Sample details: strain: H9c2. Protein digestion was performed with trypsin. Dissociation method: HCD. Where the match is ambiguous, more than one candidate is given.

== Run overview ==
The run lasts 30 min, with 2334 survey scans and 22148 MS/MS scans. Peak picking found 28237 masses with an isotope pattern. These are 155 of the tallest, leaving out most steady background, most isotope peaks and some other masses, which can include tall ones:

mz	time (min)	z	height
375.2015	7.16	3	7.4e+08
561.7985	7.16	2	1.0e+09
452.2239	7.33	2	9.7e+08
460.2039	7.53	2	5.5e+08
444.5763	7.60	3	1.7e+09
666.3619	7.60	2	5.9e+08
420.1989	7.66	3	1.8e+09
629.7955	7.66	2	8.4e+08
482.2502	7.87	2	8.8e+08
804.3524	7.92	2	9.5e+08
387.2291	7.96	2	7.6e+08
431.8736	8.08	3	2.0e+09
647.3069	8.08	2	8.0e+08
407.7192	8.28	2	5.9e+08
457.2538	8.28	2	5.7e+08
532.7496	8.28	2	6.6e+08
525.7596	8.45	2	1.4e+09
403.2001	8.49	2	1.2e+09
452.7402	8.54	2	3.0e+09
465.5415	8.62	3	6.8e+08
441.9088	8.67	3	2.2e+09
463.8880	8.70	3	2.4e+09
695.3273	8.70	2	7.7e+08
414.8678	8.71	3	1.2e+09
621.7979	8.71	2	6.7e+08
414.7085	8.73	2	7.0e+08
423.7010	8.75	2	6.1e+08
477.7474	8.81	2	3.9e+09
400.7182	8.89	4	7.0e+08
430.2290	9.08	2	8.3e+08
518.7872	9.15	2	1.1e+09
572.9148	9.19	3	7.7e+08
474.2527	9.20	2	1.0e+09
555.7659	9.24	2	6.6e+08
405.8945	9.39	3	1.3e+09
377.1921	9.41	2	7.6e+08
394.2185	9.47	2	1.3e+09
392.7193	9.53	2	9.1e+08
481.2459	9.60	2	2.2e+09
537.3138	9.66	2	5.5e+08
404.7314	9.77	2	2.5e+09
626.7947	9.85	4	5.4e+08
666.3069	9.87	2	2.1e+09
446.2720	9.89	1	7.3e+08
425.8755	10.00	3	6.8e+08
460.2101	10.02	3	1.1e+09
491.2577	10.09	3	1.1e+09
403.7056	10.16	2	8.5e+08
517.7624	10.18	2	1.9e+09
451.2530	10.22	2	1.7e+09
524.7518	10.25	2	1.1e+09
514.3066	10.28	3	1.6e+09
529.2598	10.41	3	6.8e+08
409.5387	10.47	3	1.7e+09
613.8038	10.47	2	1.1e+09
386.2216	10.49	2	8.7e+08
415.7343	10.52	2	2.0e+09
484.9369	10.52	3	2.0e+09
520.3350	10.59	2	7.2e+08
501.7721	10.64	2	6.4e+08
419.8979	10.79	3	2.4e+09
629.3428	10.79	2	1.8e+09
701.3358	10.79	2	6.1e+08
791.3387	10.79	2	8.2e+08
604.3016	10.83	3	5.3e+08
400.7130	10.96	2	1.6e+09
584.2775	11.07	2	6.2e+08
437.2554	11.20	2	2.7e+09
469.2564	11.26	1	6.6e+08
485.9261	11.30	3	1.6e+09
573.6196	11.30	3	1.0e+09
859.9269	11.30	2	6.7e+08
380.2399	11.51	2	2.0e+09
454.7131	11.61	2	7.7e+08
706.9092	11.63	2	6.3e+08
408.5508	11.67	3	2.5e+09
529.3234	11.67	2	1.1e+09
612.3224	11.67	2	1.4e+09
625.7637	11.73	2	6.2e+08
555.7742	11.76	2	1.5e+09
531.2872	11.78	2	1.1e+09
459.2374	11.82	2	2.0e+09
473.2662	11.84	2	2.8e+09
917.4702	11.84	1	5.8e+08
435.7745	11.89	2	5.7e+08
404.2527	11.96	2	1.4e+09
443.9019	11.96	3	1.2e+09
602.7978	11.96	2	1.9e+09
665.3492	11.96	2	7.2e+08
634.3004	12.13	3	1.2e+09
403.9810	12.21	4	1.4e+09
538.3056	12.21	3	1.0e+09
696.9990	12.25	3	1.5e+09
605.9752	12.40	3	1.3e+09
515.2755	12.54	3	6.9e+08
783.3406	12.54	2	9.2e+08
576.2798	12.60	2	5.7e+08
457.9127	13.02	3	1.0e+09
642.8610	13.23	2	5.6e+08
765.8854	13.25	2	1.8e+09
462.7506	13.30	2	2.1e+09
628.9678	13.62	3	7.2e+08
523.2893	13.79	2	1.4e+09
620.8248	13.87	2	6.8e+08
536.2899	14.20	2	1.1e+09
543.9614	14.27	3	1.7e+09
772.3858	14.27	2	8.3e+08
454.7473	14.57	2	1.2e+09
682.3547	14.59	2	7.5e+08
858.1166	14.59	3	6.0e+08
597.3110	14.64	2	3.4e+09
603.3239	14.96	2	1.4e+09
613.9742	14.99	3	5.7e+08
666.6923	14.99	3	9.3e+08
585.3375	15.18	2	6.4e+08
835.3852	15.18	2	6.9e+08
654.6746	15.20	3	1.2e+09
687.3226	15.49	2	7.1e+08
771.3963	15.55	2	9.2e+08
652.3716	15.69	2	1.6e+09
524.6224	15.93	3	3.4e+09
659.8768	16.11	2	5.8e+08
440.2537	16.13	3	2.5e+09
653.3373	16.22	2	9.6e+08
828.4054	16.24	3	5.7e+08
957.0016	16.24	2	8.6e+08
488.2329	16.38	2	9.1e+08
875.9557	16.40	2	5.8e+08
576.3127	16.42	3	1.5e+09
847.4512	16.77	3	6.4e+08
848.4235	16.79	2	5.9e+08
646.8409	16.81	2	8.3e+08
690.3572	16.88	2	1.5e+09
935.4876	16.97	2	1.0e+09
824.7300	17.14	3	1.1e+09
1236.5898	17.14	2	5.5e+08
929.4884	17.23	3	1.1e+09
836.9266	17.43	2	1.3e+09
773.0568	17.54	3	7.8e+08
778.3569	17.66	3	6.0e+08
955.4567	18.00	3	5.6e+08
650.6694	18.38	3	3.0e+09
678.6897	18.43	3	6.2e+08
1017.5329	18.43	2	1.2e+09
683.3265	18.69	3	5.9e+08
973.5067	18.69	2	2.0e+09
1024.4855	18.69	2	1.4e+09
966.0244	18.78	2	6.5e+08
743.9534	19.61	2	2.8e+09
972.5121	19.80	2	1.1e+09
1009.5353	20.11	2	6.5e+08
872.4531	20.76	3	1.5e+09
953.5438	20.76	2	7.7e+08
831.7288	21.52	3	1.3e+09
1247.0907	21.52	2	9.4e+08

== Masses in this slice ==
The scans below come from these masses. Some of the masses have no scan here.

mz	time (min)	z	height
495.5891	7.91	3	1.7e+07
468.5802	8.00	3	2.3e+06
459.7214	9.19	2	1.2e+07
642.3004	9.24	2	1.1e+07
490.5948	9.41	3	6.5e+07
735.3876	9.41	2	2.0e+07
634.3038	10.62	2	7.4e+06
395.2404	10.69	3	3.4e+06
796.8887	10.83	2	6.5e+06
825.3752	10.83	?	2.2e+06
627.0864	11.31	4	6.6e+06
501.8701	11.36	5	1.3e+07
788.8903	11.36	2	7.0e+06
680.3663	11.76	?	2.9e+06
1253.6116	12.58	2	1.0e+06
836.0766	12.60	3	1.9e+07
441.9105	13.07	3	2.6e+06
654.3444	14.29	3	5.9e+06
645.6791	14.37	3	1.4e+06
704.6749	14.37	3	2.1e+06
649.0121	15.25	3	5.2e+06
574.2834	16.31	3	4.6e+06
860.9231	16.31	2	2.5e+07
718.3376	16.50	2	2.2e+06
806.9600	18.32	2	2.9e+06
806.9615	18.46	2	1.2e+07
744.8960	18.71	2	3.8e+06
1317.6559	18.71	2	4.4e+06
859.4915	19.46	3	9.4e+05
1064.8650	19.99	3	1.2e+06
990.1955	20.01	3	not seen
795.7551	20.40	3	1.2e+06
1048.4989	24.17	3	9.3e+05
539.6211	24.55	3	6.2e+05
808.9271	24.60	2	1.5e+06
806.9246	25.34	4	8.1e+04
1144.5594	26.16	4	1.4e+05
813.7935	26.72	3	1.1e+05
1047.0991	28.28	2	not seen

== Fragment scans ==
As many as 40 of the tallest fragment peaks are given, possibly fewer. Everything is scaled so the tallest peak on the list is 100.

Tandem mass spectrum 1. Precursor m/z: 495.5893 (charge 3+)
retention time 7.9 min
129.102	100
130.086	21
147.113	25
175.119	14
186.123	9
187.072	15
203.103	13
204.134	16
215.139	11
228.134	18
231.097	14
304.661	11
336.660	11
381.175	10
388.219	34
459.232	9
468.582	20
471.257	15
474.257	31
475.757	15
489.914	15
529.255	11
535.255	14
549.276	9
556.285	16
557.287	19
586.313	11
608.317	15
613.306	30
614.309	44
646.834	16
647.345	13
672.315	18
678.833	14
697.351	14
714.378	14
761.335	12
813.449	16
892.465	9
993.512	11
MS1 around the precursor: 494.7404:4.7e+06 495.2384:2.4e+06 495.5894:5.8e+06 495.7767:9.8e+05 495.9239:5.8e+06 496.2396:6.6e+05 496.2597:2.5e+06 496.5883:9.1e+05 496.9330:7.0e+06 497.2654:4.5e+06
Ion assignments:
| m/z | ion |
|---|---|
| 147.11 | y1 |
| 204.13 | y2 |
| 388.22 | y4 |
| 535.26 | y5 |
| 672.32 | y6 |
| 336.66 | y6^2+ |
| 529.26 | y10^2+ |
| 678.83 | y13^2+ |
| 186.12 | b2 |
| 714.38 | b7 |
| 813.45 | b8 |
| 475.76 | b9^2+ |
| 549.28 | b10^2+ |
| 129.10 | y1-H2O |
| 130.09 | y1-NH3 |
| 471.26 | y5-CH4SO |
| 608.32 | y6-CH4SO |
| 304.66 | y6-CH4SO^2+ |
| 892.47 | y9-CH4SO |
| 993.51 | y10-CH4SO |
| 646.83 | y13-CH4SO^2+ |
| 697.35 | b7-NH3 |
| 474.26 | precursor-CH4SO^3+ |
| 489.91 | precursor-NH3^3+ |
Possible sequences:
1) KGEITGQVHM(+15.99)PSGK (confident)

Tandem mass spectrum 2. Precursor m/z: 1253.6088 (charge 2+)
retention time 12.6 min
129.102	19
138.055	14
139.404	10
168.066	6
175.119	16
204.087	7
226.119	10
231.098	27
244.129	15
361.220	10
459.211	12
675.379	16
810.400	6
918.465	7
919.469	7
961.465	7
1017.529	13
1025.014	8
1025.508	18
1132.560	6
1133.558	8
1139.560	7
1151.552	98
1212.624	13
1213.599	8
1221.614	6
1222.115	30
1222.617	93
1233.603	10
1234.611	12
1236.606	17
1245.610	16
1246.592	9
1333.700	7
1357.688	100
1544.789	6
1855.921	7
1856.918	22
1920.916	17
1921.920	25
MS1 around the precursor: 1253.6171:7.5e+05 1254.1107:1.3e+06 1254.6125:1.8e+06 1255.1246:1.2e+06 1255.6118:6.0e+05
Ion assignments:
| m/z | ion |
|---|---|
| 175.12 | y1 |
| 361.22 | y3 |
| 675.38 | y6 |
| 918.47 | y8 |
| 1017.53 | y9 |
| 1132.56 | y10 |
| 1233.60 | y11 |
| 231.10 | b2 |
| 459.21 | b4 |
| 1855.92 | y17-CH4SO |
| 1221.61 | precursor-CH4SO^2+ |
| 919.47 | y8 isotope |
| 1133.56 | y10 isotope |
| 1234.61 | y11 isotope |
Possible sequences:
1) TEIDKPSQM(+15.99)QVTDVQDNSISVR (fairly confident)

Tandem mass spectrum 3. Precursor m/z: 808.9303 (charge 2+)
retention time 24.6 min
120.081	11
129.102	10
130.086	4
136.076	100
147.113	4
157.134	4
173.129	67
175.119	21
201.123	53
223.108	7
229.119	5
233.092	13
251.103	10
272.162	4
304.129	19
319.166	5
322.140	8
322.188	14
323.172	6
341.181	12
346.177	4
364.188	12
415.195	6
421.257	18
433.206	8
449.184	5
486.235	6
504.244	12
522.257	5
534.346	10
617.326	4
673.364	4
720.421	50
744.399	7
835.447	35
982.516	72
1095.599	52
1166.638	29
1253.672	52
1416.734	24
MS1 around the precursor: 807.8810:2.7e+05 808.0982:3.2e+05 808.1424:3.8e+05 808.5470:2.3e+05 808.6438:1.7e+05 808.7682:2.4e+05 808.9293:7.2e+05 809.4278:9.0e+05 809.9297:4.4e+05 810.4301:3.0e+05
Ion assignments:
| m/z | ion |
|---|---|
| 175.12 | y1 |
| 322.19 | y2 |
| 421.26 | y3 |
| 534.35 | y4 |
| 720.42 | y5 |
| 835.45 | y6 |
| 982.52 | y7 |
| 1095.60 | y8 |
| 1166.64 | y9 |
| 1253.67 | y10 |
| 1416.73 | y11 |
| 201.12 | b2 |
| 364.19 | b3 |
| 522.26 | b5 |
| 346.18 | b3-H2O |
| 433.21 | b4-H2O |
| 504.24 | b5-H2O |
| 617.33 | b6-H2O |
| 173.13 | a2 |
| 223.11 | internal-YS-CO |
| 233.09 | internal-YS-H2O |
| 251.10 | internal-YS |
| 272.16 | internal-SAL |
| 304.13 | internal-YSA-H2O |
| 322.14 | internal-YSA |
| 449.18 | internal-FDW |
| 120.08 | immonium F |
| 136.08 | immonium Y |
Possible sequences:
1) SLYSALFDWIVFR (confident)

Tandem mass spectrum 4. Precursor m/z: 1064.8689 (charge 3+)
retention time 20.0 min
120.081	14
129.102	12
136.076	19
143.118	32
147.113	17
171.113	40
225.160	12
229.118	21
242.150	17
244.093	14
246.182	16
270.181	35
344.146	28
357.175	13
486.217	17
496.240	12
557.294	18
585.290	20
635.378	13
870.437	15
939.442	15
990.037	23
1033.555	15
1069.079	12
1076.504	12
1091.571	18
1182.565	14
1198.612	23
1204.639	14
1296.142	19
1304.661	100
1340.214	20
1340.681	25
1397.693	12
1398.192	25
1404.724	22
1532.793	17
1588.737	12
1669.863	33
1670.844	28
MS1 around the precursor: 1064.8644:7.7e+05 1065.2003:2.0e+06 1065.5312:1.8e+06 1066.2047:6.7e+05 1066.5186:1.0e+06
Ion assignments:
| m/z | ion |
|---|---|
| 147.11 | y1 |
| 246.18 | y2 |
| 635.38 | y5 |
| 1091.57 | y9 |
| 1204.64 | y10 |
| 1404.72 | y12 |
| 1532.79 | y13 |
| 1669.86 | y14 |
| 990.04 | y17^2+ |
| 1033.56 | y18^2+ |
| 1069.08 | y19^2+ |
| 1198.61 | y22^2+ |
| 1304.66 | y24^2+ |
| 1397.69 | y26^2+ |
| 171.11 | b2 |
| 270.18 | b3 |
| 585.29 | b6 |
| 129.10 | y1-H2O |
| 1296.14 | y24-NH3^2+ |
| 496.24 | b5-H2O |
| 143.12 | a2 |
| 557.29 | a6 |
| 229.12 | internal-VE |
| 344.15 | internal-VED |
| 120.08 | immonium F |
| 1398.19 | y26^2+ isotope |
Possible sequences:
1) GLVEDAPDGSDASPLVHQAELAQQEFLEVK (fairly confident)

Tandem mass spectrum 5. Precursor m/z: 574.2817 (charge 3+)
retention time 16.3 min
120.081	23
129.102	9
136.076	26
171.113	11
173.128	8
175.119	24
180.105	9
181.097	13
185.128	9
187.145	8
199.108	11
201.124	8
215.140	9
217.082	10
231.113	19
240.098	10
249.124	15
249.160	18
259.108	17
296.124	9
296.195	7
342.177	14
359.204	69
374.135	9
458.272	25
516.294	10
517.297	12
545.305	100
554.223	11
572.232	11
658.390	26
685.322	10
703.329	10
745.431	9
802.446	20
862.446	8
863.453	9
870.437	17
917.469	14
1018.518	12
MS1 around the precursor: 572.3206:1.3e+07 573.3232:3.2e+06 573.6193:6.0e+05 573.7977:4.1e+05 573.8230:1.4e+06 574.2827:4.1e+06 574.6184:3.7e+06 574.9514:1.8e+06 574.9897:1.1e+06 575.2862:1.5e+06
Ion assignments:
| m/z | ion |
|---|---|
| 175.12 | y1 |
| 359.20 | y3 |
| 180.11 | y3^2+ |
| 458.27 | y4 |
| 545.31 | y5 |
| 658.39 | y6 |
| 802.45 | y8 |
| 917.47 | y9 |
| 1018.52 | y10 |
| 703.33 | b6 |
| 342.18 | y3-NH3 |
| 259.11 | b2-H2O |
| 374.14 | b3-H2O |
| 572.23 | b5-H2O |
| 685.32 | b6-H2O |
| 249.12 | a2 |
| 171.11 | internal-PT-CO |
| 173.13 | internal-SL-CO |
| 181.10 | internal-PT-H2O |
| 187.15 | internal-TI-CO |
| 199.11 | internal-PT |
| 201.12 | internal-SL |
| 215.14 | internal-TI |
| 217.08 | internal-TD |
| 120.08 | immonium F |
Possible sequences:
1) EFDPTITDGSLSVPSR (confident)

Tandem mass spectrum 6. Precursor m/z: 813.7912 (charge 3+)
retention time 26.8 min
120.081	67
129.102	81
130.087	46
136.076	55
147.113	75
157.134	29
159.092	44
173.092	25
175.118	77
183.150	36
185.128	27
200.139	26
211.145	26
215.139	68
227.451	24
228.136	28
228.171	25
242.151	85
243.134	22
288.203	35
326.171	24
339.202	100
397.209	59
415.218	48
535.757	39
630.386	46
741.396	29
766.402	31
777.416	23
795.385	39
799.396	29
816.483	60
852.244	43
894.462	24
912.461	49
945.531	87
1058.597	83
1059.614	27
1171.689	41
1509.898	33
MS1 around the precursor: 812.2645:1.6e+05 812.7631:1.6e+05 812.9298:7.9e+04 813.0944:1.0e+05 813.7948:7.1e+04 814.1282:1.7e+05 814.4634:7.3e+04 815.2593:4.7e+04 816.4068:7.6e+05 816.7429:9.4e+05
Ion assignments:
| m/z | ion |
|---|---|
| 147.11 | y1 |
| 630.39 | y5 |
| 816.48 | y7 |
| 945.53 | y8 |
| 1058.60 | y9 |
| 1171.69 | y10 |
| 1509.90 | y13 |
| 243.13 | b2 |
| 415.22 | b4 |
| 129.10 | y1-H2O |
| 130.09 | y1-NH3 |
| 326.17 | b3-H2O |
| 397.21 | b4-H2O |
| 912.46 | b9-H2O |
| 215.14 | a2 |
| 157.13 | internal-AI-CO |
| 173.09 | internal-TA |
| 183.15 | internal-PI-CO |
| 185.13 | internal-AI |
| 211.15 | internal-PI |
| 242.15 | internal-IQ |
| 339.20 | internal-PIQ |
Possible sequences:
1) EITAIESSVPIQLLESVLQELK (fairly confident)

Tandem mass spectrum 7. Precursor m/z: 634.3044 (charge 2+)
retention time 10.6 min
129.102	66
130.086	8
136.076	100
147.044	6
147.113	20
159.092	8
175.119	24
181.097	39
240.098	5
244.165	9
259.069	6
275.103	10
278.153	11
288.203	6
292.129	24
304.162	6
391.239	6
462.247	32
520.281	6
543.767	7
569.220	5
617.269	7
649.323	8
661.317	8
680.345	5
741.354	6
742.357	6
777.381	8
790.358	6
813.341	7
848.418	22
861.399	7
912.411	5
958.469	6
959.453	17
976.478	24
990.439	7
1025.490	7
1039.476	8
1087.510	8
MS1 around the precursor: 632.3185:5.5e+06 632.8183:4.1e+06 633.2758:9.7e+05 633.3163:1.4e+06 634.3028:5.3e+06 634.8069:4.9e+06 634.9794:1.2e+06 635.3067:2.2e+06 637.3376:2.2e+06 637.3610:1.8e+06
Ion assignments:
| m/z | ion |
|---|---|
| 147.11 | y1 |
| 278.15 | y2 |
| 391.24 | y3 |
| 520.28 | y4 |
| 649.32 | y5 |
| 777.38 | y6 |
| 848.42 | y7 |
| 976.48 | y8 |
| 292.13 | b2 |
| 129.10 | y1-H2O |
| 130.09 | y1-NH3 |
| 958.47 | y8-H2O |
| 959.45 | y8-NH3 |
| 1087.51 | y9-NH3 |
| 543.77 | y9-H2O^2+ |
| 275.10 | b2-NH3 |
| 136.08 | immonium Y |
Possible sequences:
1) YQQAQEEIMK (confident)
Probable second peptide in the scan: EM(+15.99)EAELEDER (2+), giving y1 175.12, y2 304.16, y5 661.32, y6 790.36, y7 861.40, y8 990.44

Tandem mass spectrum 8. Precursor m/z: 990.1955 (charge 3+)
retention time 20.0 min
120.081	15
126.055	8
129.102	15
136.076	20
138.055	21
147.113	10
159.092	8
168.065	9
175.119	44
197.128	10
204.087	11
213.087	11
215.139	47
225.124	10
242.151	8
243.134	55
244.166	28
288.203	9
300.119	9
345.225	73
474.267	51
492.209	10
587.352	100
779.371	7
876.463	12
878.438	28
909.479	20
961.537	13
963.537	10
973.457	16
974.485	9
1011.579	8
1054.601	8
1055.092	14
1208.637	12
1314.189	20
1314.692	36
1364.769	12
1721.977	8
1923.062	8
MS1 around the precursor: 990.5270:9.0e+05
Ion assignments:
| m/z | ion |
|---|---|
| 147.11 | y1 |
| 244.17 | y2 |
| 1364.77 | y12 |
| 1721.98 | y15 |
| 961.54 | y17^2+ |
| 1054.60 | y19^2+ |
| 1314.19 | y24^2+ |
| 876.46 | y24^3+ |
| 909.48 | y25^3+ |
| 243.13 | b2 |
| 129.10 | y1-H2O |
| 225.12 | b2-H2O |
| 215.14 | a2 |
| 300.12 | internal-PDS |
| 136.08 | immonium Y |
| 1314.69 | y24^2+ isotope |
Possible sequences:
1) EIVPDSGYSVSIDEINEADLVRPLLPK (fairly confident)

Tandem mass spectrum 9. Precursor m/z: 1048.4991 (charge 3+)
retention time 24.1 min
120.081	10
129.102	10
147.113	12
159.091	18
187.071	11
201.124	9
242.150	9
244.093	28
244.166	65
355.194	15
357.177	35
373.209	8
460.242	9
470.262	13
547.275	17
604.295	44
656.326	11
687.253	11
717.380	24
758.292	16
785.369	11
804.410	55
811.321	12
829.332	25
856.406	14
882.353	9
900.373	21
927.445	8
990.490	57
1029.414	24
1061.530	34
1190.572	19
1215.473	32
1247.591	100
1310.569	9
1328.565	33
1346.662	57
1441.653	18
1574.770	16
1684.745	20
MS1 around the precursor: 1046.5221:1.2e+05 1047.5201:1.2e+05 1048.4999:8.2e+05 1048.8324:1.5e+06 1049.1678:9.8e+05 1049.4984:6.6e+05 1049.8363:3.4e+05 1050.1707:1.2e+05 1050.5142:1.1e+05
Ion assignments:
| m/z | ion |
|---|---|
| 147.11 | y1 |
| 244.17 | y2 |
| 373.21 | y3 |
| 460.24 | y4 |
| 547.28 | y5 |
| 604.30 | y6 |
| 717.38 | y7 |
| 804.41 | y8 |
| 990.49 | y9 |
| 1061.53 | y10 |
| 1190.57 | y11 |
| 1247.59 | y12 |
| 1346.66 | y13 |
| 1574.77 | y15 |
| 687.25 | b7 |
| 758.29 | b8 |
| 829.33 | b9 |
| 900.37 | b10 |
| 1029.41 | b11 |
| 1215.47 | b13 |
| 1328.57 | b14 |
| 1441.65 | b15 |
| 1684.75 | b17 |
| 129.10 | y1-H2O |
| 355.19 | y3-H2O |
| 811.32 | b9-H2O |
| 882.35 | b10-H2O |
| 187.07 | internal-GE |
| 201.12 | internal-SL |
| 242.15 | internal-LQ |
| 244.09 | internal-QD |
| 357.18 | internal-LQD |
| 470.26 | internal-LLQD |
| 159.09 | immonium W |
Possible sequences:
1) GQGGEEEAAAEGELLQDIVGEAWSLGSSEPK (confident)

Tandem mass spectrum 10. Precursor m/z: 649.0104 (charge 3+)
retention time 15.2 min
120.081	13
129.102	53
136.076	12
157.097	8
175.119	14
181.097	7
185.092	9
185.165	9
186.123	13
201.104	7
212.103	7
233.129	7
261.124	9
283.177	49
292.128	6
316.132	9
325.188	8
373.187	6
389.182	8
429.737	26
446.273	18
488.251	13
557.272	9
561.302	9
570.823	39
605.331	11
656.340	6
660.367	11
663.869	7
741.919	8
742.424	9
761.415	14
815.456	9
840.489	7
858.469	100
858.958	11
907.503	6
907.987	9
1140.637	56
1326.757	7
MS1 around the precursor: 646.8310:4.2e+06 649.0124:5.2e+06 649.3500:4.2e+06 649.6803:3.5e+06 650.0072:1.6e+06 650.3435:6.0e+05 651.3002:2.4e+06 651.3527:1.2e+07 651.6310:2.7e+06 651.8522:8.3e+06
Ion assignments:
| m/z | ion |
|---|---|
| 175.12 | y1 |
| 446.27 | y4 |
| 561.30 | y5 |
| 660.37 | y6 |
| 761.42 | y7 |
| 858.47 | y8 |
| 429.74 | y8^2+ |
| 1140.64 | y11 |
| 570.82 | y11^2+ |
| 663.87 | y13^2+ |
| 741.92 | y15^2+ |
| 815.46 | y16^2+ |
| 907.50 | y18^2+ |
| 605.33 | y18^3+ |
| 316.13 | b3 |
| 201.10 | a2 |
| 129.10 | internal-GV-CO |
| 157.10 | internal-GV |
| 185.09 | internal-PS |
| 186.12 | internal-GK |
| 283.18 | internal-PGK |
| 292.13 | internal-SFG |
| 389.18 | internal-PSFG |
| 488.25 | internal-PSFGV |
| 120.08 | immonium F |
| 742.42 | y15^2+ isotope |
Possible sequences:
1) MPSFGVSVPGKPTVDASLR (confident)

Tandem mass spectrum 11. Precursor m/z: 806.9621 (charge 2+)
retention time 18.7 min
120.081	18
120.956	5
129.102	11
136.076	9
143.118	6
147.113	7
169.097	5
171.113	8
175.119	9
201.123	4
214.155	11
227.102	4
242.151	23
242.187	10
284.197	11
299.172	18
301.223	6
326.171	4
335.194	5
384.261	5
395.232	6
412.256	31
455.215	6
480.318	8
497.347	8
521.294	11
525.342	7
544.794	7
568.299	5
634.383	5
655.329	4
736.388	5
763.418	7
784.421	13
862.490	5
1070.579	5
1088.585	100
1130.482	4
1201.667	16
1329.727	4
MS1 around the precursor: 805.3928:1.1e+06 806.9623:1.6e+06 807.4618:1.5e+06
Ion assignments:
| m/z | ion |
|---|---|
| 147.11 | y1 |
| 335.19 | y3 |
| 521.29 | y5 |
| 634.38 | y6 |
| 763.42 | y7 |
| 862.49 | y8 |
| 1088.59 | y10 |
| 544.79 | y10^2+ |
| 1201.67 | y11 |
| 1329.73 | y12 |
| 171.11 | b2 |
| 284.20 | b3 |
| 412.26 | b4 |
| 525.34 | b5 |
| 129.10 | y1-H2O |
| 1070.58 | y10-H2O |
| 395.23 | b4-NH3 |
| 143.12 | a2 |
| 384.26 | a4 |
| 497.35 | a5 |
| 201.12 | internal-IS |
| 214.16 | internal-IQ-CO |
| 227.10 | internal-PE |
| 242.15 | internal-IQ |
| 299.17 | internal-GIQ |
| 326.17 | internal-PEV |
| 455.22 | internal-PEVE |
| 568.30 | internal-PEVEI |
| 655.33 | internal-PEVEIS |
Possible sequences:
1) LGIQLPEVEISVSTK (confident)

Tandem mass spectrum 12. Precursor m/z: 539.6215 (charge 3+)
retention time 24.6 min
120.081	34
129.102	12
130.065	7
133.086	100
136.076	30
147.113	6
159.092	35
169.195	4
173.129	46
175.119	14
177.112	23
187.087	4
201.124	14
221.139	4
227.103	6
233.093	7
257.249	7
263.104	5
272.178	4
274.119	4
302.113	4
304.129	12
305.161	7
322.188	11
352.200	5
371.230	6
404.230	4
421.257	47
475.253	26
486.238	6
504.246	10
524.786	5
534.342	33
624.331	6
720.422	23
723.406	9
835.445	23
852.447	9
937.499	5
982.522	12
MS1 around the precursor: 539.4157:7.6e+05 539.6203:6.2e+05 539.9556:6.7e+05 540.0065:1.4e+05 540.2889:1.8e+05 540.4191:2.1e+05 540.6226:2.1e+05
The same neutral mass as scan 3, at another charge and at about the same time. Shared peaks include scan 3's b2, y1, y2, y3, y4, y5, y6 and y7.
Ion assignments:
| m/z | ion |
|---|---|
| 175.12 | y1 |
| 322.19 | y2 |
| 421.26 | y3 |
| 534.34 | y4 |
| 720.42 | y5 |
| 835.45 | y6 |
| 982.52 | y7 |
| 201.12 | b2 |
| 305.16 | y2-NH3 |
| 404.23 | y3-NH3 |
| 352.20 | y5-NH3^2+ |
| 504.25 | b5-H2O |
| 173.13 | a2 |
| 263.10 | internal-FD |
| 274.12 | internal-DW-CO |
| 302.11 | internal-DW |
| 120.08 | immonium F |
| 136.08 | immonium Y |
| 159.09 | immonium W |
Possible sequences:
1) SLYSALFDWIVFR (confident)

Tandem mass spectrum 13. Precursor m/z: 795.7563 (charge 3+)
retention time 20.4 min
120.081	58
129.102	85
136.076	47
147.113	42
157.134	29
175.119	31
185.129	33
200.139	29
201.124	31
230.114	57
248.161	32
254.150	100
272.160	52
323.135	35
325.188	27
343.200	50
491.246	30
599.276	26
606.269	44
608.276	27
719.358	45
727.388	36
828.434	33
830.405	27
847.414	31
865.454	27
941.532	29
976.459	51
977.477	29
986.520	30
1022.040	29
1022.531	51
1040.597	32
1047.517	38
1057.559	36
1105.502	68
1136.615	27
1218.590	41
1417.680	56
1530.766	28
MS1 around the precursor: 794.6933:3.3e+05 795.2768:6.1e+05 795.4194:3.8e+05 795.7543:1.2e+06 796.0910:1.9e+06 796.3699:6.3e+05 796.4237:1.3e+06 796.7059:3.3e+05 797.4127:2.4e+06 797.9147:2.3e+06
Ion assignments:
| m/z | ion |
|---|---|
| 147.11 | y1 |
| 248.16 | y2 |
| 491.25 | y4 |
| 606.27 | y5 |
| 719.36 | y6 |
| 847.41 | y7 |
| 976.46 | y8 |
| 1105.50 | y9 |
| 1218.59 | y10 |
| 1417.68 | y12 |
| 1530.77 | y13 |
| 865.45 | y15^2+ |
| 986.52 | y17^2+ |
| 1022.04 | y18^2+ |
| 1057.56 | y19^2+ |
| 272.16 | b3 |
| 343.20 | b4 |
| 129.10 | y1-H2O |
| 254.15 | b3-H2O |
| 325.19 | b4-H2O |
| 157.13 | internal-IA-CO |
| 185.13 | internal-IA |
| 200.14 | internal-AK |
| 201.12 | internal-SI |
Possible sequences:
1) ASIAALEAKIAQLEEQLDNETK (confident)

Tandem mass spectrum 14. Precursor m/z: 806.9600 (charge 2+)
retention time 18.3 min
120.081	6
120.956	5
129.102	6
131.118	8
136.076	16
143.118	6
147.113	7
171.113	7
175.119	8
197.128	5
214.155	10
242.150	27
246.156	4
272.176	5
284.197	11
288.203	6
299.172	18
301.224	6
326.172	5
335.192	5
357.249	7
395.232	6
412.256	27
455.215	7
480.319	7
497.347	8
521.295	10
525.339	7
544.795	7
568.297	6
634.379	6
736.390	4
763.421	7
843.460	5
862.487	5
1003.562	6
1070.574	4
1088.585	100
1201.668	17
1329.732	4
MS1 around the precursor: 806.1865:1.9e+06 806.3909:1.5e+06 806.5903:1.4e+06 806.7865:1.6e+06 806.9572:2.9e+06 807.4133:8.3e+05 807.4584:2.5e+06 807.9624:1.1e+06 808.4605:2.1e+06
Same precursor as scan 11 and at about the same time. Shared peaks include scan 11's y5, y6, y7, y8, y10, y10^2+, y11 and y12.
Ion assignments:
| m/z | ion |
|---|---|
| 147.11 | y1 |
| 335.19 | y3 |
| 521.30 | y5 |
| 634.38 | y6 |
| 763.42 | y7 |
| 862.49 | y8 |
| 1088.59 | y10 |
| 544.80 | y10^2+ |
| 1201.67 | y11 |
| 1329.73 | y12 |
| 171.11 | b2 |
| 284.20 | b3 |
| 412.26 | b4 |
| 525.34 | b5 |
| 129.10 | y1-H2O |
| 1070.57 | y10-H2O |
| 395.23 | b4-NH3 |
| 143.12 | a2 |
| 497.35 | a5 |
| 214.16 | internal-IQ-CO |
| 242.15 | internal-IQ |
| 299.17 | internal-GIQ |
| 326.17 | internal-PEV |
| 455.22 | internal-PEVE |
| 568.30 | internal-PEVEI |
Possible sequences:
1) LGIQLPEVEISVSTK (confident)

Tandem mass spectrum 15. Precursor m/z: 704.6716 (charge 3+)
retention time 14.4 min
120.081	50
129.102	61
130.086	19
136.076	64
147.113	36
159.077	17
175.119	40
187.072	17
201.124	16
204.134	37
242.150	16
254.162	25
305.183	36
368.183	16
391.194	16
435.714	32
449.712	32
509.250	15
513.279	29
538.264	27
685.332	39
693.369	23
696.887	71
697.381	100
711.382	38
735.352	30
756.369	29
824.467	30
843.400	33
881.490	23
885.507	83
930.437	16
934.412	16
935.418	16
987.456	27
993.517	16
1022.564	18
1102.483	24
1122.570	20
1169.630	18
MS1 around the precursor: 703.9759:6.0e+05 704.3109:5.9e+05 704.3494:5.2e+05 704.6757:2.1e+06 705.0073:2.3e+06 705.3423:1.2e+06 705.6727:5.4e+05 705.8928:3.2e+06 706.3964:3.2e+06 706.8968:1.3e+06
Ion assignments:
| m/z | ion |
|---|---|
| 175.12 | y1 |
| 391.19 | y3 |
| 538.26 | y4 |
| 685.33 | y5 |
| 756.37 | y6 |
| 843.40 | y7 |
| 930.44 | y8 |
| 987.46 | y9 |
| 1102.48 | y10 |
| 513.28 | b4 |
| 711.38 | b6 |
| 824.47 | b7 |
| 881.49 | b8 |
| 120.08 | b2-NH3^2+ |
| 693.37 | b6-H2O |
Possible sequences:
1) RVQEPTLGEDGSSAFFSER (confident)

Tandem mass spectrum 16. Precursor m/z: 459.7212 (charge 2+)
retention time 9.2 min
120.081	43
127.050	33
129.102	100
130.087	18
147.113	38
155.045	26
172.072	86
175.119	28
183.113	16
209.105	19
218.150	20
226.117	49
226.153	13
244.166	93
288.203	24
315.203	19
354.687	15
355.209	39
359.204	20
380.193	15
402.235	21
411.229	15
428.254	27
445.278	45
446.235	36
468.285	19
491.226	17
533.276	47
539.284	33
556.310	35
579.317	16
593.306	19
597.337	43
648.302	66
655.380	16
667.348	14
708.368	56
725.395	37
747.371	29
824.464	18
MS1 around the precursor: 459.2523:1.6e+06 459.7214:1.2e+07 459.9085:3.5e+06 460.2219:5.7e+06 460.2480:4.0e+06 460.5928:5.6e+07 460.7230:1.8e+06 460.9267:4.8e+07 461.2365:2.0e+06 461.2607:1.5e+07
Ion assignments:
| m/z | ion |
|---|---|
| 147.11 | y1 |
| 244.17 | y2 |
| 315.20 | y3 |
| 402.24 | y4 |
| 533.28 | y5 |
| 648.30 | y6 |
| 747.37 | y7 |
| 172.07 | b2 |
| 129.10 | y1-H2O |
| 130.09 | y1-NH3 |
| 226.15 | y2-H2O |
| 155.05 | b2-NH3 |
Possible sequences:
1) GNVDMSAPK (confident)
Probable second peptide in the scan: KLDAQVQELHAK (3+), giving y2 218.15, y3 355.21, b4 428.25, b5 556.31, y5 597.34, b6 655.38, y6 725.40, y7 824.46

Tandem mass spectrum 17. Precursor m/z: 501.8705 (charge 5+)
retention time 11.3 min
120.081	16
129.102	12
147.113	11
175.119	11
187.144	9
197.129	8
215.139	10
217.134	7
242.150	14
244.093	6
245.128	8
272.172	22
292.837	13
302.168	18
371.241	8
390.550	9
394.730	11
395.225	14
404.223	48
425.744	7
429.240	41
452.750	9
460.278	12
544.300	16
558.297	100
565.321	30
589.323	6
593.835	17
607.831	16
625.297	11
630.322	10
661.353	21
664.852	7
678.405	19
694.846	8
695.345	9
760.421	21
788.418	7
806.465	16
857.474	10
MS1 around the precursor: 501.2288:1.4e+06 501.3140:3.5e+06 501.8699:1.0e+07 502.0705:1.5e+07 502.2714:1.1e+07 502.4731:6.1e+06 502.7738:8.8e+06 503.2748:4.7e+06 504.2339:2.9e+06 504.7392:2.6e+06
Ion assignments:
| m/z | ion |
|---|---|
| 175.12 | y1 |
| 272.17 | y2 |
| 371.24 | y3 |
| 565.32 | y5 |
| 678.41 | y6 |
| 806.47 | y7 |
| 460.28 | y8^2+ |
| 589.32 | y10^2+ |
| 404.22 | b6^2+ |
| 452.75 | b7^2+ |
| 302.17 | b7^3+ |
| 558.30 | b9^2+ |
| 607.83 | b10^2+ |
| 664.85 | b11^2+ |
| 197.13 | internal-VP |
| 242.15 | internal-IQ |
| 244.09 | internal-NE |
Possible sequences:
1) HRPRPYPPNVNEEIQIGHVPR (confident)

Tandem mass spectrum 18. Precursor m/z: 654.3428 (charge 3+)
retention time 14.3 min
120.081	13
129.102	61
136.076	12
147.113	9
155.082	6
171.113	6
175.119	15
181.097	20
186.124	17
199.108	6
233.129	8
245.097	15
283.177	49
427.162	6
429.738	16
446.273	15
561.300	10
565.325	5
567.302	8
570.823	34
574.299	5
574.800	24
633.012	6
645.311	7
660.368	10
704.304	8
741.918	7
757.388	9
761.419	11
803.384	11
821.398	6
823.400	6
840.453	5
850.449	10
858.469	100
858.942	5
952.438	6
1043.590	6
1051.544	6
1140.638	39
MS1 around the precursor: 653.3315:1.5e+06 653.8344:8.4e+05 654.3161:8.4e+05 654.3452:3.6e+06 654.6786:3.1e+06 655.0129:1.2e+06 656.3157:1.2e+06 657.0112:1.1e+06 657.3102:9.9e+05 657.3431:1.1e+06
Relative to scan 10, this peptide measures about 16.00 Da heavier. Shared peaks include scan 10's y5, y6, y7, y8, y8^2+, y11, y11^2+ and y15^2+.
Ion assignments:
| m/z | ion |
|---|---|
| 175.12 | y1 |
| 446.27 | y4 |
| 561.30 | y5 |
| 660.37 | y6 |
| 761.42 | y7 |
| 858.47 | y8 |
| 429.74 | y8^2+ |
| 1043.59 | y10 |
| 1140.64 | y11 |
| 570.82 | y11^2+ |
| 741.92 | y15^2+ |
| 245.10 | b2 |
| 840.45 | y8-H2O |
| 850.45 | y17-NH3^2+ |
| 181.10 | b2-CH4SO |
| 704.30 | b7-H2O |
| 757.39 | b8-CH4SO |
| 803.38 | b8-H2O |
| 633.01 | precursor-CH4SO^3+ |
| 155.08 | internal-PG |
| 171.11 | internal-PT-CO |
| 186.12 | internal-GK |
| 199.11 | internal-PT |
| 283.18 | internal-PGK |
| 120.08 | immonium F |
Possible sequences:
1) M(+15.99)PSFGVSVPGKPTVDASLR (confident)

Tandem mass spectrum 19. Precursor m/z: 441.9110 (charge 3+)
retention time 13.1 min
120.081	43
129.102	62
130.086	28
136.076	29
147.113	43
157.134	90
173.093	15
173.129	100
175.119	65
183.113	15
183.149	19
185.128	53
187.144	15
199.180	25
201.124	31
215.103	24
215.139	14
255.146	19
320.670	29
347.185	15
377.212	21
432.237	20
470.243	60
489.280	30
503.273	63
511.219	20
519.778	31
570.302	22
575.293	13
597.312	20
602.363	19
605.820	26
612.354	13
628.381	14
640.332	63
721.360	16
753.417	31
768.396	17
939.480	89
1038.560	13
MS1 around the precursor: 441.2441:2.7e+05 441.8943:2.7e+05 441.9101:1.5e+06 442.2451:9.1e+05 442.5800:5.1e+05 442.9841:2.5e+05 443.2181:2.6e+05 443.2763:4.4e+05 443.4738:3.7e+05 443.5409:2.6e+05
Ion assignments:
| m/z | ion |
|---|---|
| 175.12 | y1 |
| 432.24 | y3 |
| 503.27 | y4 |
| 640.33 | y5 |
| 320.67 | y5^2+ |
| 753.42 | y6 |
| 377.21 | y6^2+ |
| 939.48 | y8 |
| 470.24 | y8^2+ |
| 519.78 | y9^2+ |
| 570.30 | y10^2+ |
| 605.82 | y11^2+ |
| 185.13 | b2 |
| 597.31 | y11-NH3^2+ |
| 157.13 | a2 |
| 173.09 | internal-AT |
| 173.13 | internal-TV-CO |
| 183.11 | internal-TV-H2O |
| 201.12 | internal-TV |
Possible sequences:
1) LATVGELHAAWR (confident)

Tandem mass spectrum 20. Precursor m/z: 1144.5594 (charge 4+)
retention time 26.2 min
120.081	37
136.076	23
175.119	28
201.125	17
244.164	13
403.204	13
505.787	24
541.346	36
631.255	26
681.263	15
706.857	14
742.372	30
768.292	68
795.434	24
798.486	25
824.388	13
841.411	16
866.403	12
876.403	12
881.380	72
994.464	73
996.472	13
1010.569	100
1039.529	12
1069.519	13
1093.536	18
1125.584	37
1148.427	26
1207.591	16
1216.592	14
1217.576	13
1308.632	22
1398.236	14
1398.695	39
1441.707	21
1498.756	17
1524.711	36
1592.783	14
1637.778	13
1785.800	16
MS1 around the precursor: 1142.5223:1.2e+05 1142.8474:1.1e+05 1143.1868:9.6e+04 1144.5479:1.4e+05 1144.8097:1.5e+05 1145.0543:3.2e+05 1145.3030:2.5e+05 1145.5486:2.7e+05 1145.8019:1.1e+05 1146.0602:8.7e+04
Ion assignments:
| m/z | ion |
|---|---|
| 175.12 | y1 |
| 403.20 | y3 |
| 681.26 | y5 |
| 768.29 | y6 |
| 881.38 | y7 |
| 994.46 | y8 |
| 1093.54 | y9 |
| 1207.59 | y10 |
| 1308.63 | y11 |
| 1524.71 | y13 |
| 1637.78 | y14 |
| 841.41 | b7 |
| 1069.52 | b9 |
| 1216.59 | b10 |
| 824.39 | b7-NH3 |
| 201.13 | a2 |
| 120.08 | immonium F |
| 136.08 | immonium Y |
Possible sequences:
1) LDNLQQEIDFLTALYQAELSQM(+15.99)QTQISETNVILSM(+31.99)DNNR (tentative)

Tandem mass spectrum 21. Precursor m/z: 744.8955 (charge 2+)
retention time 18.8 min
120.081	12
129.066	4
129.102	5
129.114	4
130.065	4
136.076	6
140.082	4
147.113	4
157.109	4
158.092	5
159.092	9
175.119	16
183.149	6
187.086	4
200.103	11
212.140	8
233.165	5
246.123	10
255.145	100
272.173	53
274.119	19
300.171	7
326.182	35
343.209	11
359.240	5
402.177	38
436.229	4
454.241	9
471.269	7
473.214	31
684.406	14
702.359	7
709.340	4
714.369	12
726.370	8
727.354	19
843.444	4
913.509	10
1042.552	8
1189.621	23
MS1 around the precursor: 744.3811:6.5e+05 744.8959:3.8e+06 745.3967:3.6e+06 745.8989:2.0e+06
Ion assignments:
| m/z | ion |
|---|---|
| 175.12 | y1 |
| 359.24 | y3 |
| 684.41 | y6 |
| 913.51 | y8 |
| 1042.55 | y9 |
| 1189.62 | y10 |
| 300.17 | b2 |
| 157.11 | y1-H2O |
| 158.09 | y1-NH3 |
| 272.17 | a2 |
| 120.08 | immonium F |
| 129.11 | immonium R |
| 159.09 | immonium W |
Possible sequences:
1) WIFETQPLDAIR (confident)

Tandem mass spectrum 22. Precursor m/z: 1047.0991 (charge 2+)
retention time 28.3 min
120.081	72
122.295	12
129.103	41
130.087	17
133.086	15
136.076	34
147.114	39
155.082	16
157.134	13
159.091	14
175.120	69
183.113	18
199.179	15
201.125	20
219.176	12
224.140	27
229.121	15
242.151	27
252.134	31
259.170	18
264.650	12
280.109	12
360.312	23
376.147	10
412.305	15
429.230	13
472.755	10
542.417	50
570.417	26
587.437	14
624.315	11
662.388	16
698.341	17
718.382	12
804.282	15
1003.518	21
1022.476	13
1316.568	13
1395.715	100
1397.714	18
Ion assignments: no ion series assigned
Possible sequences: unidentified

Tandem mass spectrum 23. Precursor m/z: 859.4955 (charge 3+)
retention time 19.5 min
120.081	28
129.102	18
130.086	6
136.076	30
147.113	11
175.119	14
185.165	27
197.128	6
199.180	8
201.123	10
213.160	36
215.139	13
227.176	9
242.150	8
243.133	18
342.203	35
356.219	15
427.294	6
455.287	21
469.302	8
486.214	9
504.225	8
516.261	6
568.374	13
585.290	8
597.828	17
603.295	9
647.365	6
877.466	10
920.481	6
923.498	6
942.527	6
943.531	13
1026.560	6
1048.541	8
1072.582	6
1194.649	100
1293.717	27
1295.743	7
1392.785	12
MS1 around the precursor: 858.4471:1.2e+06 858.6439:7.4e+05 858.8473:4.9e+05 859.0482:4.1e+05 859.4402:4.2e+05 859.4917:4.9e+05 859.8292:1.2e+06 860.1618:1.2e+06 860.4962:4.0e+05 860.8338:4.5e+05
Ion assignments:
| m/z | ion |
|---|---|
| 147.11 | y1 |
| 1026.56 | y9 |
| 1194.65 | y11 |
| 597.83 | y11^2+ |
| 1293.72 | y12 |
| 647.37 | y12^2+ |
| 1392.79 | y13 |
| 213.16 | b2 |
| 342.20 | b3 |
| 455.29 | b4 |
| 568.37 | b5 |
| 129.10 | y1-H2O |
| 130.09 | y1-NH3 |
| 185.17 | a2 |
| 427.29 | a4 |
| 197.13 | internal-VP |
| 199.18 | internal-IL-CO |
| 201.12 | internal-LS |
| 215.14 | internal-LT |
| 227.18 | internal-IL |
| 242.15 | internal-LQ |
| 243.13 | internal-LE |
| 356.22 | internal-LEI |
| 469.30 | internal-LEIL |
Possible sequences:
1) VLEILLSTDSLVVPATGEHLTLQK (fairly confident)

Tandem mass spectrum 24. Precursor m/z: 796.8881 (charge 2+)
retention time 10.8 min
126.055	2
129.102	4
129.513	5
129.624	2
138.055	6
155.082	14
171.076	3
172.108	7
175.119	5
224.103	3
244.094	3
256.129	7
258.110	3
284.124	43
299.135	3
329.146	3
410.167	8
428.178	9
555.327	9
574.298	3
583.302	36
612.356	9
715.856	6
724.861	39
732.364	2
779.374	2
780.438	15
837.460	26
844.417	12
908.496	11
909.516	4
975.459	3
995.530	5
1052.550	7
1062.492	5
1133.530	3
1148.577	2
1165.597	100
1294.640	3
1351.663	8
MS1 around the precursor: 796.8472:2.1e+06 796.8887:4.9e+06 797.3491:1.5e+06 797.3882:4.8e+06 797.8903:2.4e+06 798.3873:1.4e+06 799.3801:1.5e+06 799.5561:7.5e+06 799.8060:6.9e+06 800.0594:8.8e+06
Ion assignments:
| m/z | ion |
|---|---|
| 175.12 | y1 |
| 555.33 | y5 |
| 780.44 | y8 |
| 837.46 | y9 |
| 908.50 | y10 |
| 995.53 | y11 |
| 1052.55 | y12 |
| 1165.60 | y13 |
| 583.30 | y13^2+ |
| 1294.64 | y14 |
| 1351.66 | y15 |
| 724.86 | y16^2+ |
| 299.14 | b4 |
| 428.18 | b5 |
| 1148.58 | y13-NH3 |
| 574.30 | y13-H2O^2+ |
| 715.86 | y16-H2O^2+ |
| 224.10 | b3-H2O |
| 410.17 | b5-H2O |
| 155.08 | internal-PG |
| 171.08 | internal-P(+15.99)G |
| 258.11 | internal-P(+15.99)GS |
| 284.12 | internal-PGE |
| 329.15 | internal-P(+15.99)GSA |
Possible sequences:
1) GSPGEP(+15.99)GSAGPAGPP(+15.99)GLR (leaning)

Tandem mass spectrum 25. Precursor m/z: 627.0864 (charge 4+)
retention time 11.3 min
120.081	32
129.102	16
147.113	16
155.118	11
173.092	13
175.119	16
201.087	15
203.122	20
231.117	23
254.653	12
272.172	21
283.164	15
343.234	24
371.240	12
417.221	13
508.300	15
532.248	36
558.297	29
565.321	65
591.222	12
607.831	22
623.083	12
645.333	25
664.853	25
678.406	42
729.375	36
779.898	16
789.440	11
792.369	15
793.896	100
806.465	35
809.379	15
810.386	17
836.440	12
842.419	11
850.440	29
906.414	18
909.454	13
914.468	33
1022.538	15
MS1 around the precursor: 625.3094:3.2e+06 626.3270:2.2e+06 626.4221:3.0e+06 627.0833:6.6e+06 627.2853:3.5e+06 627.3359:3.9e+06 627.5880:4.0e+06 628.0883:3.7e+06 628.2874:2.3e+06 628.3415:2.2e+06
The same neutral mass as scan 17, at another charge and at about the same time. Recurring here: that scan's b10^2+, b11^2+, y1, y2, y3, y5, y6 and y7.
Ion assignments:
| m/z | ion |
|---|---|
| 175.12 | y1 |
| 272.17 | y2 |
| 371.24 | y3 |
| 508.30 | y4 |
| 254.65 | y4^2+ |
| 565.32 | y5 |
| 283.16 | y5^2+ |
| 678.41 | y6 |
| 806.47 | y7 |
| 558.30 | b9^2+ |
| 607.83 | b10^2+ |
| 664.85 | b11^2+ |
| 729.38 | b12^2+ |
| 793.90 | b13^2+ |
| 850.44 | b14^2+ |
| 914.47 | b15^2+ |
Possible sequences:
1) HRPRPYPPNVNEEIQIGHVPR (confident)
Probable second peptide in the scan: EAFNM(+15.99)IDQNR (2+), giving b2 201.09, y3 417.22, y4 532.25, y5 645.33, y6 792.37, y7 906.41

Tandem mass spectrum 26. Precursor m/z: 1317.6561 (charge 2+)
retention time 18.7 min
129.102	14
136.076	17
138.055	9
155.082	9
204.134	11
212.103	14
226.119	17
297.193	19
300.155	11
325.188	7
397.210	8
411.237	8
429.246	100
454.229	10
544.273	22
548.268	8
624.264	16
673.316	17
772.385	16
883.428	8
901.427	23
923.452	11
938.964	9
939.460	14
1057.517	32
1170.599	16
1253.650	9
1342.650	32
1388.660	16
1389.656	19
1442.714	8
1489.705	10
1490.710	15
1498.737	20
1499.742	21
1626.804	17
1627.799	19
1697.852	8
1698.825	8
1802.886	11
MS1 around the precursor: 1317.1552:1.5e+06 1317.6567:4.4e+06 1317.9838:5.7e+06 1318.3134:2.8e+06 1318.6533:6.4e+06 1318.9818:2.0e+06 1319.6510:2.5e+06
Ion assignments:
| m/z | ion |
|---|---|
| 548.27 | y5 |
| 1388.66 | y13 |
| 1489.71 | y14 |
| 300.16 | b3 |
| 129.10 | y1-H2O |
| 772.39 | y7-H2O |
| 136.08 | immonium Y |
| 1389.66 | y13 isotope |
| 1490.71 | y14 isotope |
Possible sequences:
1) AVEIYASVAQLTPVDSEALESEANK (tentative)

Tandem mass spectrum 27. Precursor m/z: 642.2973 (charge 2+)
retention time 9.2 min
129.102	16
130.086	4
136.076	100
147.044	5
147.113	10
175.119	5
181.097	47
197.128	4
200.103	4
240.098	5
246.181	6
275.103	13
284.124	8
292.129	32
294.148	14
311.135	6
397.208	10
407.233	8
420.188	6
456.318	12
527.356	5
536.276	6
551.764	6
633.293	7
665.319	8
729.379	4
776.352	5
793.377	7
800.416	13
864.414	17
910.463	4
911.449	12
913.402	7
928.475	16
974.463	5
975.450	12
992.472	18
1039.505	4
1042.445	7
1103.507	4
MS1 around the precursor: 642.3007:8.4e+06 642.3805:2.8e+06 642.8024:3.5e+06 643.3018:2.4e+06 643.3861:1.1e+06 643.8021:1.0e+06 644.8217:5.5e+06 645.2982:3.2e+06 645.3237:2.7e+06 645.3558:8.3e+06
Against scan 7, this peptide measures about 15.99 Da heavier. The peaks in common include scan 7's b2 and y1. Moved by the same mass: that scan's y3 to 407.23, y4 to 536.28, y5 to 665.32, y6 to 793.38, y7 to 864.41.
Ion assignments:
| m/z | ion |
|---|---|
| 147.11 | y1 |
| 294.15 | y2 |
| 407.23 | y3 |
| 536.28 | y4 |
| 665.32 | y5 |
| 793.38 | y6 |
| 864.41 | y7 |
| 992.47 | y8 |
| 292.13 | b2 |
| 420.19 | b3 |
| 129.10 | y1-H2O |
| 130.09 | y1-NH3 |
| 729.38 | y6-CH4SO |
| 776.35 | y6-NH3 |
| 800.42 | y7-CH4SO |
| 928.48 | y8-CH4SO |
| 974.46 | y8-H2O |
| 975.45 | y8-NH3 |
| 1103.51 | y9-NH3 |
| 551.76 | y9-H2O^2+ |
| 275.10 | b2-NH3 |
| 633.29 | precursor-H2O^2+ |
| 200.10 | internal-QA |
| 136.08 | immonium Y |
Possible sequences:
1) YQQAQEEIM(+15.99)K (confident)

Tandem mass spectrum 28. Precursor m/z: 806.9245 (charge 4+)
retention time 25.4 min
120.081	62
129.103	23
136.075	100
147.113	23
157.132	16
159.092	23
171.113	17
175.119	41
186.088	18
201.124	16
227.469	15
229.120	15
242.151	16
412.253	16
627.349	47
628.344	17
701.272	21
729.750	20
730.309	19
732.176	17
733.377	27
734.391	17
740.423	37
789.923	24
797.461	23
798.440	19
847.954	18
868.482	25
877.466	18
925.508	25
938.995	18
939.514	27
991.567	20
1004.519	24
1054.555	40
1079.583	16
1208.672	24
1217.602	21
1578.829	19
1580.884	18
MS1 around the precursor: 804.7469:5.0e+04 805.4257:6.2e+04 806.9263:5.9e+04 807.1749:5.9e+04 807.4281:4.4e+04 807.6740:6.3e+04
Ion assignments:
| m/z | ion |
|---|---|
| 175.12 | y1 |
| 877.47 | y7 |
| 1208.67 | y10 |
| 733.38 | y12^2+ |
| 1578.83 | y13 |
| 789.92 | y13^2+ |
| 939.00 | y16^2+ |
| 1004.52 | y17^2+ |
| 627.35 | b5 |
| 740.42 | b6 |
| 797.46 | b7 |
| 868.48 | b8 |
| 925.51 | b9 |
| 1054.56 | b10 |
| 1217.60 | b11 |
| 171.11 | internal-IG |
| 186.09 | internal-GQ |
| 201.12 | internal-VT |
| 229.12 | internal-EV |
| 242.15 | internal-QL |
| 412.25 | internal-GQLL |
| 120.08 | immonium F |
| 136.08 | immonium Y |
Possible sequences:
1) REEVLIGAGEYMGQLLEQAFLHFFVTAR (fairly confident)

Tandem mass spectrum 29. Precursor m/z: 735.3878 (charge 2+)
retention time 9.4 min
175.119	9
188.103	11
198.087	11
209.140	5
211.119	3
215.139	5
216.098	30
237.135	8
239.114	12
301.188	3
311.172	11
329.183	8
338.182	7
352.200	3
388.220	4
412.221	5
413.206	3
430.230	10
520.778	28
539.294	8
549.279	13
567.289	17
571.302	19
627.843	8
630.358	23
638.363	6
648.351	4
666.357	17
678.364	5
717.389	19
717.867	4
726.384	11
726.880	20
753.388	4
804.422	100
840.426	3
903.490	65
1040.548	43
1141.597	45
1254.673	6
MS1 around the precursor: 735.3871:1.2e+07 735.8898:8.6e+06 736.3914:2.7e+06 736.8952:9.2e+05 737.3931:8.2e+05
Ion assignments:
| m/z | ion |
|---|---|
| 175.12 | y1 |
| 630.36 | y6 |
| 717.39 | y7 |
| 804.42 | y8 |
| 903.49 | y9 |
| 1040.55 | y10 |
| 520.78 | y10^2+ |
| 1141.60 | y11 |
| 571.30 | y11^2+ |
| 1254.67 | y12 |
| 627.84 | y12^2+ |
| 678.36 | y13^2+ |
| 216.10 | b2 |
| 329.18 | b3 |
| 430.23 | b4 |
| 567.29 | b5 |
| 666.36 | b6 |
| 753.39 | b7 |
| 840.43 | b8 |
| 198.09 | b2-H2O |
| 311.17 | b3-H2O |
| 412.22 | b4-H2O |
| 413.21 | b4-NH3 |
| 549.28 | b5-H2O |
| 648.35 | b6-H2O |
| 188.10 | a2 |
| 301.19 | a3 |
| 539.29 | a5 |
| 638.36 | a6 |
| 726.38 | precursor-H2O^2+ |
| 726.88 | precursor-NH3^2+ |
| 209.14 | internal-HV-CO |
| 211.12 | internal-TH-CO |
| 215.14 | internal-TI |
| 237.14 | internal-HV |
| 239.11 | internal-TH |
| 338.18 | internal-THV |
| 352.20 | internal-ITH |
Possible sequences:
1) NTITHVSSPGTVTR (confident)

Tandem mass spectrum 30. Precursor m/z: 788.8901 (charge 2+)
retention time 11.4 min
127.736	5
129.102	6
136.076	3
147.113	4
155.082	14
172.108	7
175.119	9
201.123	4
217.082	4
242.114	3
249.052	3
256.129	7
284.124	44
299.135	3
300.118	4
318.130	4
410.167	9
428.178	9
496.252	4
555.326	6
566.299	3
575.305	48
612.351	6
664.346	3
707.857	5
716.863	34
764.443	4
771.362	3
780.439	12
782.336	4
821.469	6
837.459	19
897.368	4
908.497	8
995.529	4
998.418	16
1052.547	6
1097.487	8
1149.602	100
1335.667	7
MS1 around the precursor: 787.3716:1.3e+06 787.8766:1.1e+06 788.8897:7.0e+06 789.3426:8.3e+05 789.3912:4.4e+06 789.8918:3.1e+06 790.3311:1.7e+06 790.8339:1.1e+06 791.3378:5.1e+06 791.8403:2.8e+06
Ion assignments:
| m/z | ion |
|---|---|
| 175.12 | y1 |
| 555.33 | y5 |
| 612.35 | y6 |
| 780.44 | y8 |
| 837.46 | y9 |
| 908.50 | y10 |
| 995.53 | y11 |
| 1052.55 | y12 |
| 1149.60 | y13 |
| 575.31 | y13^2+ |
| 1335.67 | y15 |
| 716.86 | y16^2+ |
| 242.11 | b3 |
| 299.14 | b4 |
| 428.18 | b5 |
| 566.30 | y13-H2O^2+ |
| 707.86 | y16-H2O^2+ |
| 410.17 | b5-H2O |
| 155.08 | internal-PG |
| 284.12 | internal-PGE |
Possible sequences:
1) GSPGEPGSAGPAGPP(+15.99)GLR (leaning)

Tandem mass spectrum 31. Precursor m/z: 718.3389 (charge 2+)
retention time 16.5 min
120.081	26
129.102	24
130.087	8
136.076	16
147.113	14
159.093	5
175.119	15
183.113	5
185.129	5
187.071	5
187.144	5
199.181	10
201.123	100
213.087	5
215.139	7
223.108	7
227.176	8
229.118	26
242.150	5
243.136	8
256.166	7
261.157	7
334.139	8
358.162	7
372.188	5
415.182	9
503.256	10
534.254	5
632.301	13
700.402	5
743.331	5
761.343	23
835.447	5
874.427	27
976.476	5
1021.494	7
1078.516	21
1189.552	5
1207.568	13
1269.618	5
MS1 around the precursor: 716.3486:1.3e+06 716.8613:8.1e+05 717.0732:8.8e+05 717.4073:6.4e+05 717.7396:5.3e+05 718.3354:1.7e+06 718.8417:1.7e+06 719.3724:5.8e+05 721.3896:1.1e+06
Ion assignments:
| m/z | ion |
|---|---|
| 147.11 | y1 |
| 261.16 | y2 |
| 503.26 | y4 |
| 632.30 | y5 |
| 761.34 | y6 |
| 874.43 | y7 |
| 1021.49 | y8 |
| 1078.52 | y9 |
| 1207.57 | y10 |
| 229.12 | b2 |
| 358.16 | b3 |
| 415.18 | b4 |
| 129.10 | y1-H2O |
| 130.09 | y1-NH3 |
| 372.19 | y3-NH3 |
| 743.33 | y6-H2O |
| 1189.55 | y10-H2O |
| 201.12 | a2 |
| 187.07 | internal-EG |
| 215.14 | internal-IE-CO |
| 243.14 | internal-IE |
| 334.14 | internal-EGF |
| 120.08 | immonium F |
Possible sequences:
1) DIEGFLEENQNK (confident)

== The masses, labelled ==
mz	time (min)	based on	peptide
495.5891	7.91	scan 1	KGEITGQVHM(+15.99)PSGK
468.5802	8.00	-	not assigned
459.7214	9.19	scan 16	GNVDMSAPK
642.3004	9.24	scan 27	YQQAQEEIM(+15.99)K
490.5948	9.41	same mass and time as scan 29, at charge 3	NTITHVSSPGTVTR
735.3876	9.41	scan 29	NTITHVSSPGTVTR
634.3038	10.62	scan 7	YQQAQEEIMK
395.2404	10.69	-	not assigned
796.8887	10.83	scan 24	GSPGEP(+15.99)GSAGPAGPP(+15.99)GLR (uncertain)
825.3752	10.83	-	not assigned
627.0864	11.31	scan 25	HRPRPYPPNVNEEIQIGHVPR
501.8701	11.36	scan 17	HRPRPYPPNVNEEIQIGHVPR
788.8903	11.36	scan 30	GSPGEPGSAGPAGPP(+15.99)GLR (uncertain)
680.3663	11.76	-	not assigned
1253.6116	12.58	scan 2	TEIDKPSQM(+15.99)QVTDVQDNSISVR
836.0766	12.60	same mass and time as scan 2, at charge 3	TEIDKPSQM(+15.99)QVTDVQDNSISVR
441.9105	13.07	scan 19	LATVGELHAAWR
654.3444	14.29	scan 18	M(+15.99)PSFGVSVPGKPTVDASLR
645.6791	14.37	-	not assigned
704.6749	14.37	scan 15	RVQEPTLGEDGSSAFFSER
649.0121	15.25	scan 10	MPSFGVSVPGKPTVDASLR
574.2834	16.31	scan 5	EFDPTITDGSLSVPSR
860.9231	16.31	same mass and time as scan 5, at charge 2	EFDPTITDGSLSVPSR
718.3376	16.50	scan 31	DIEGFLEENQNK
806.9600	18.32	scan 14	LGIQLPEVEISVSTK
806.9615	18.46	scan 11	LGIQLPEVEISVSTK
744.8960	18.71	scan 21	WIFETQPLDAIR
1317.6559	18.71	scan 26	AVEIYASVAQLTPVDSEALESEANK (uncertain)
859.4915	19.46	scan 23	VLEILLSTDSLVVPATGEHLTLQK
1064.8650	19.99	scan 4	GLVEDAPDGSDASPLVHQAELAQQEFLEVK
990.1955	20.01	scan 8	EIVPDSGYSVSIDEINEADLVRPLLPK
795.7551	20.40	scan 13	ASIAALEAKIAQLEEQLDNETK
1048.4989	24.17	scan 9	GQGGEEEAAAEGELLQDIVGEAWSLGSSEPK
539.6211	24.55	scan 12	SLYSALFDWIVFR
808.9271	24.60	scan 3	SLYSALFDWIVFR
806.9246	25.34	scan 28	REEVLIGAGEYMGQLLEQAFLHFFVTAR
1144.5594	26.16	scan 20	LDNLQQEIDFLTALYQAELSQM(+15.99)QTQISETNVILSM(+31.99)DNNR (only a guess)
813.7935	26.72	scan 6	EITAIESSVPIQLLESVLQELK
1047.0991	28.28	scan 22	not assigned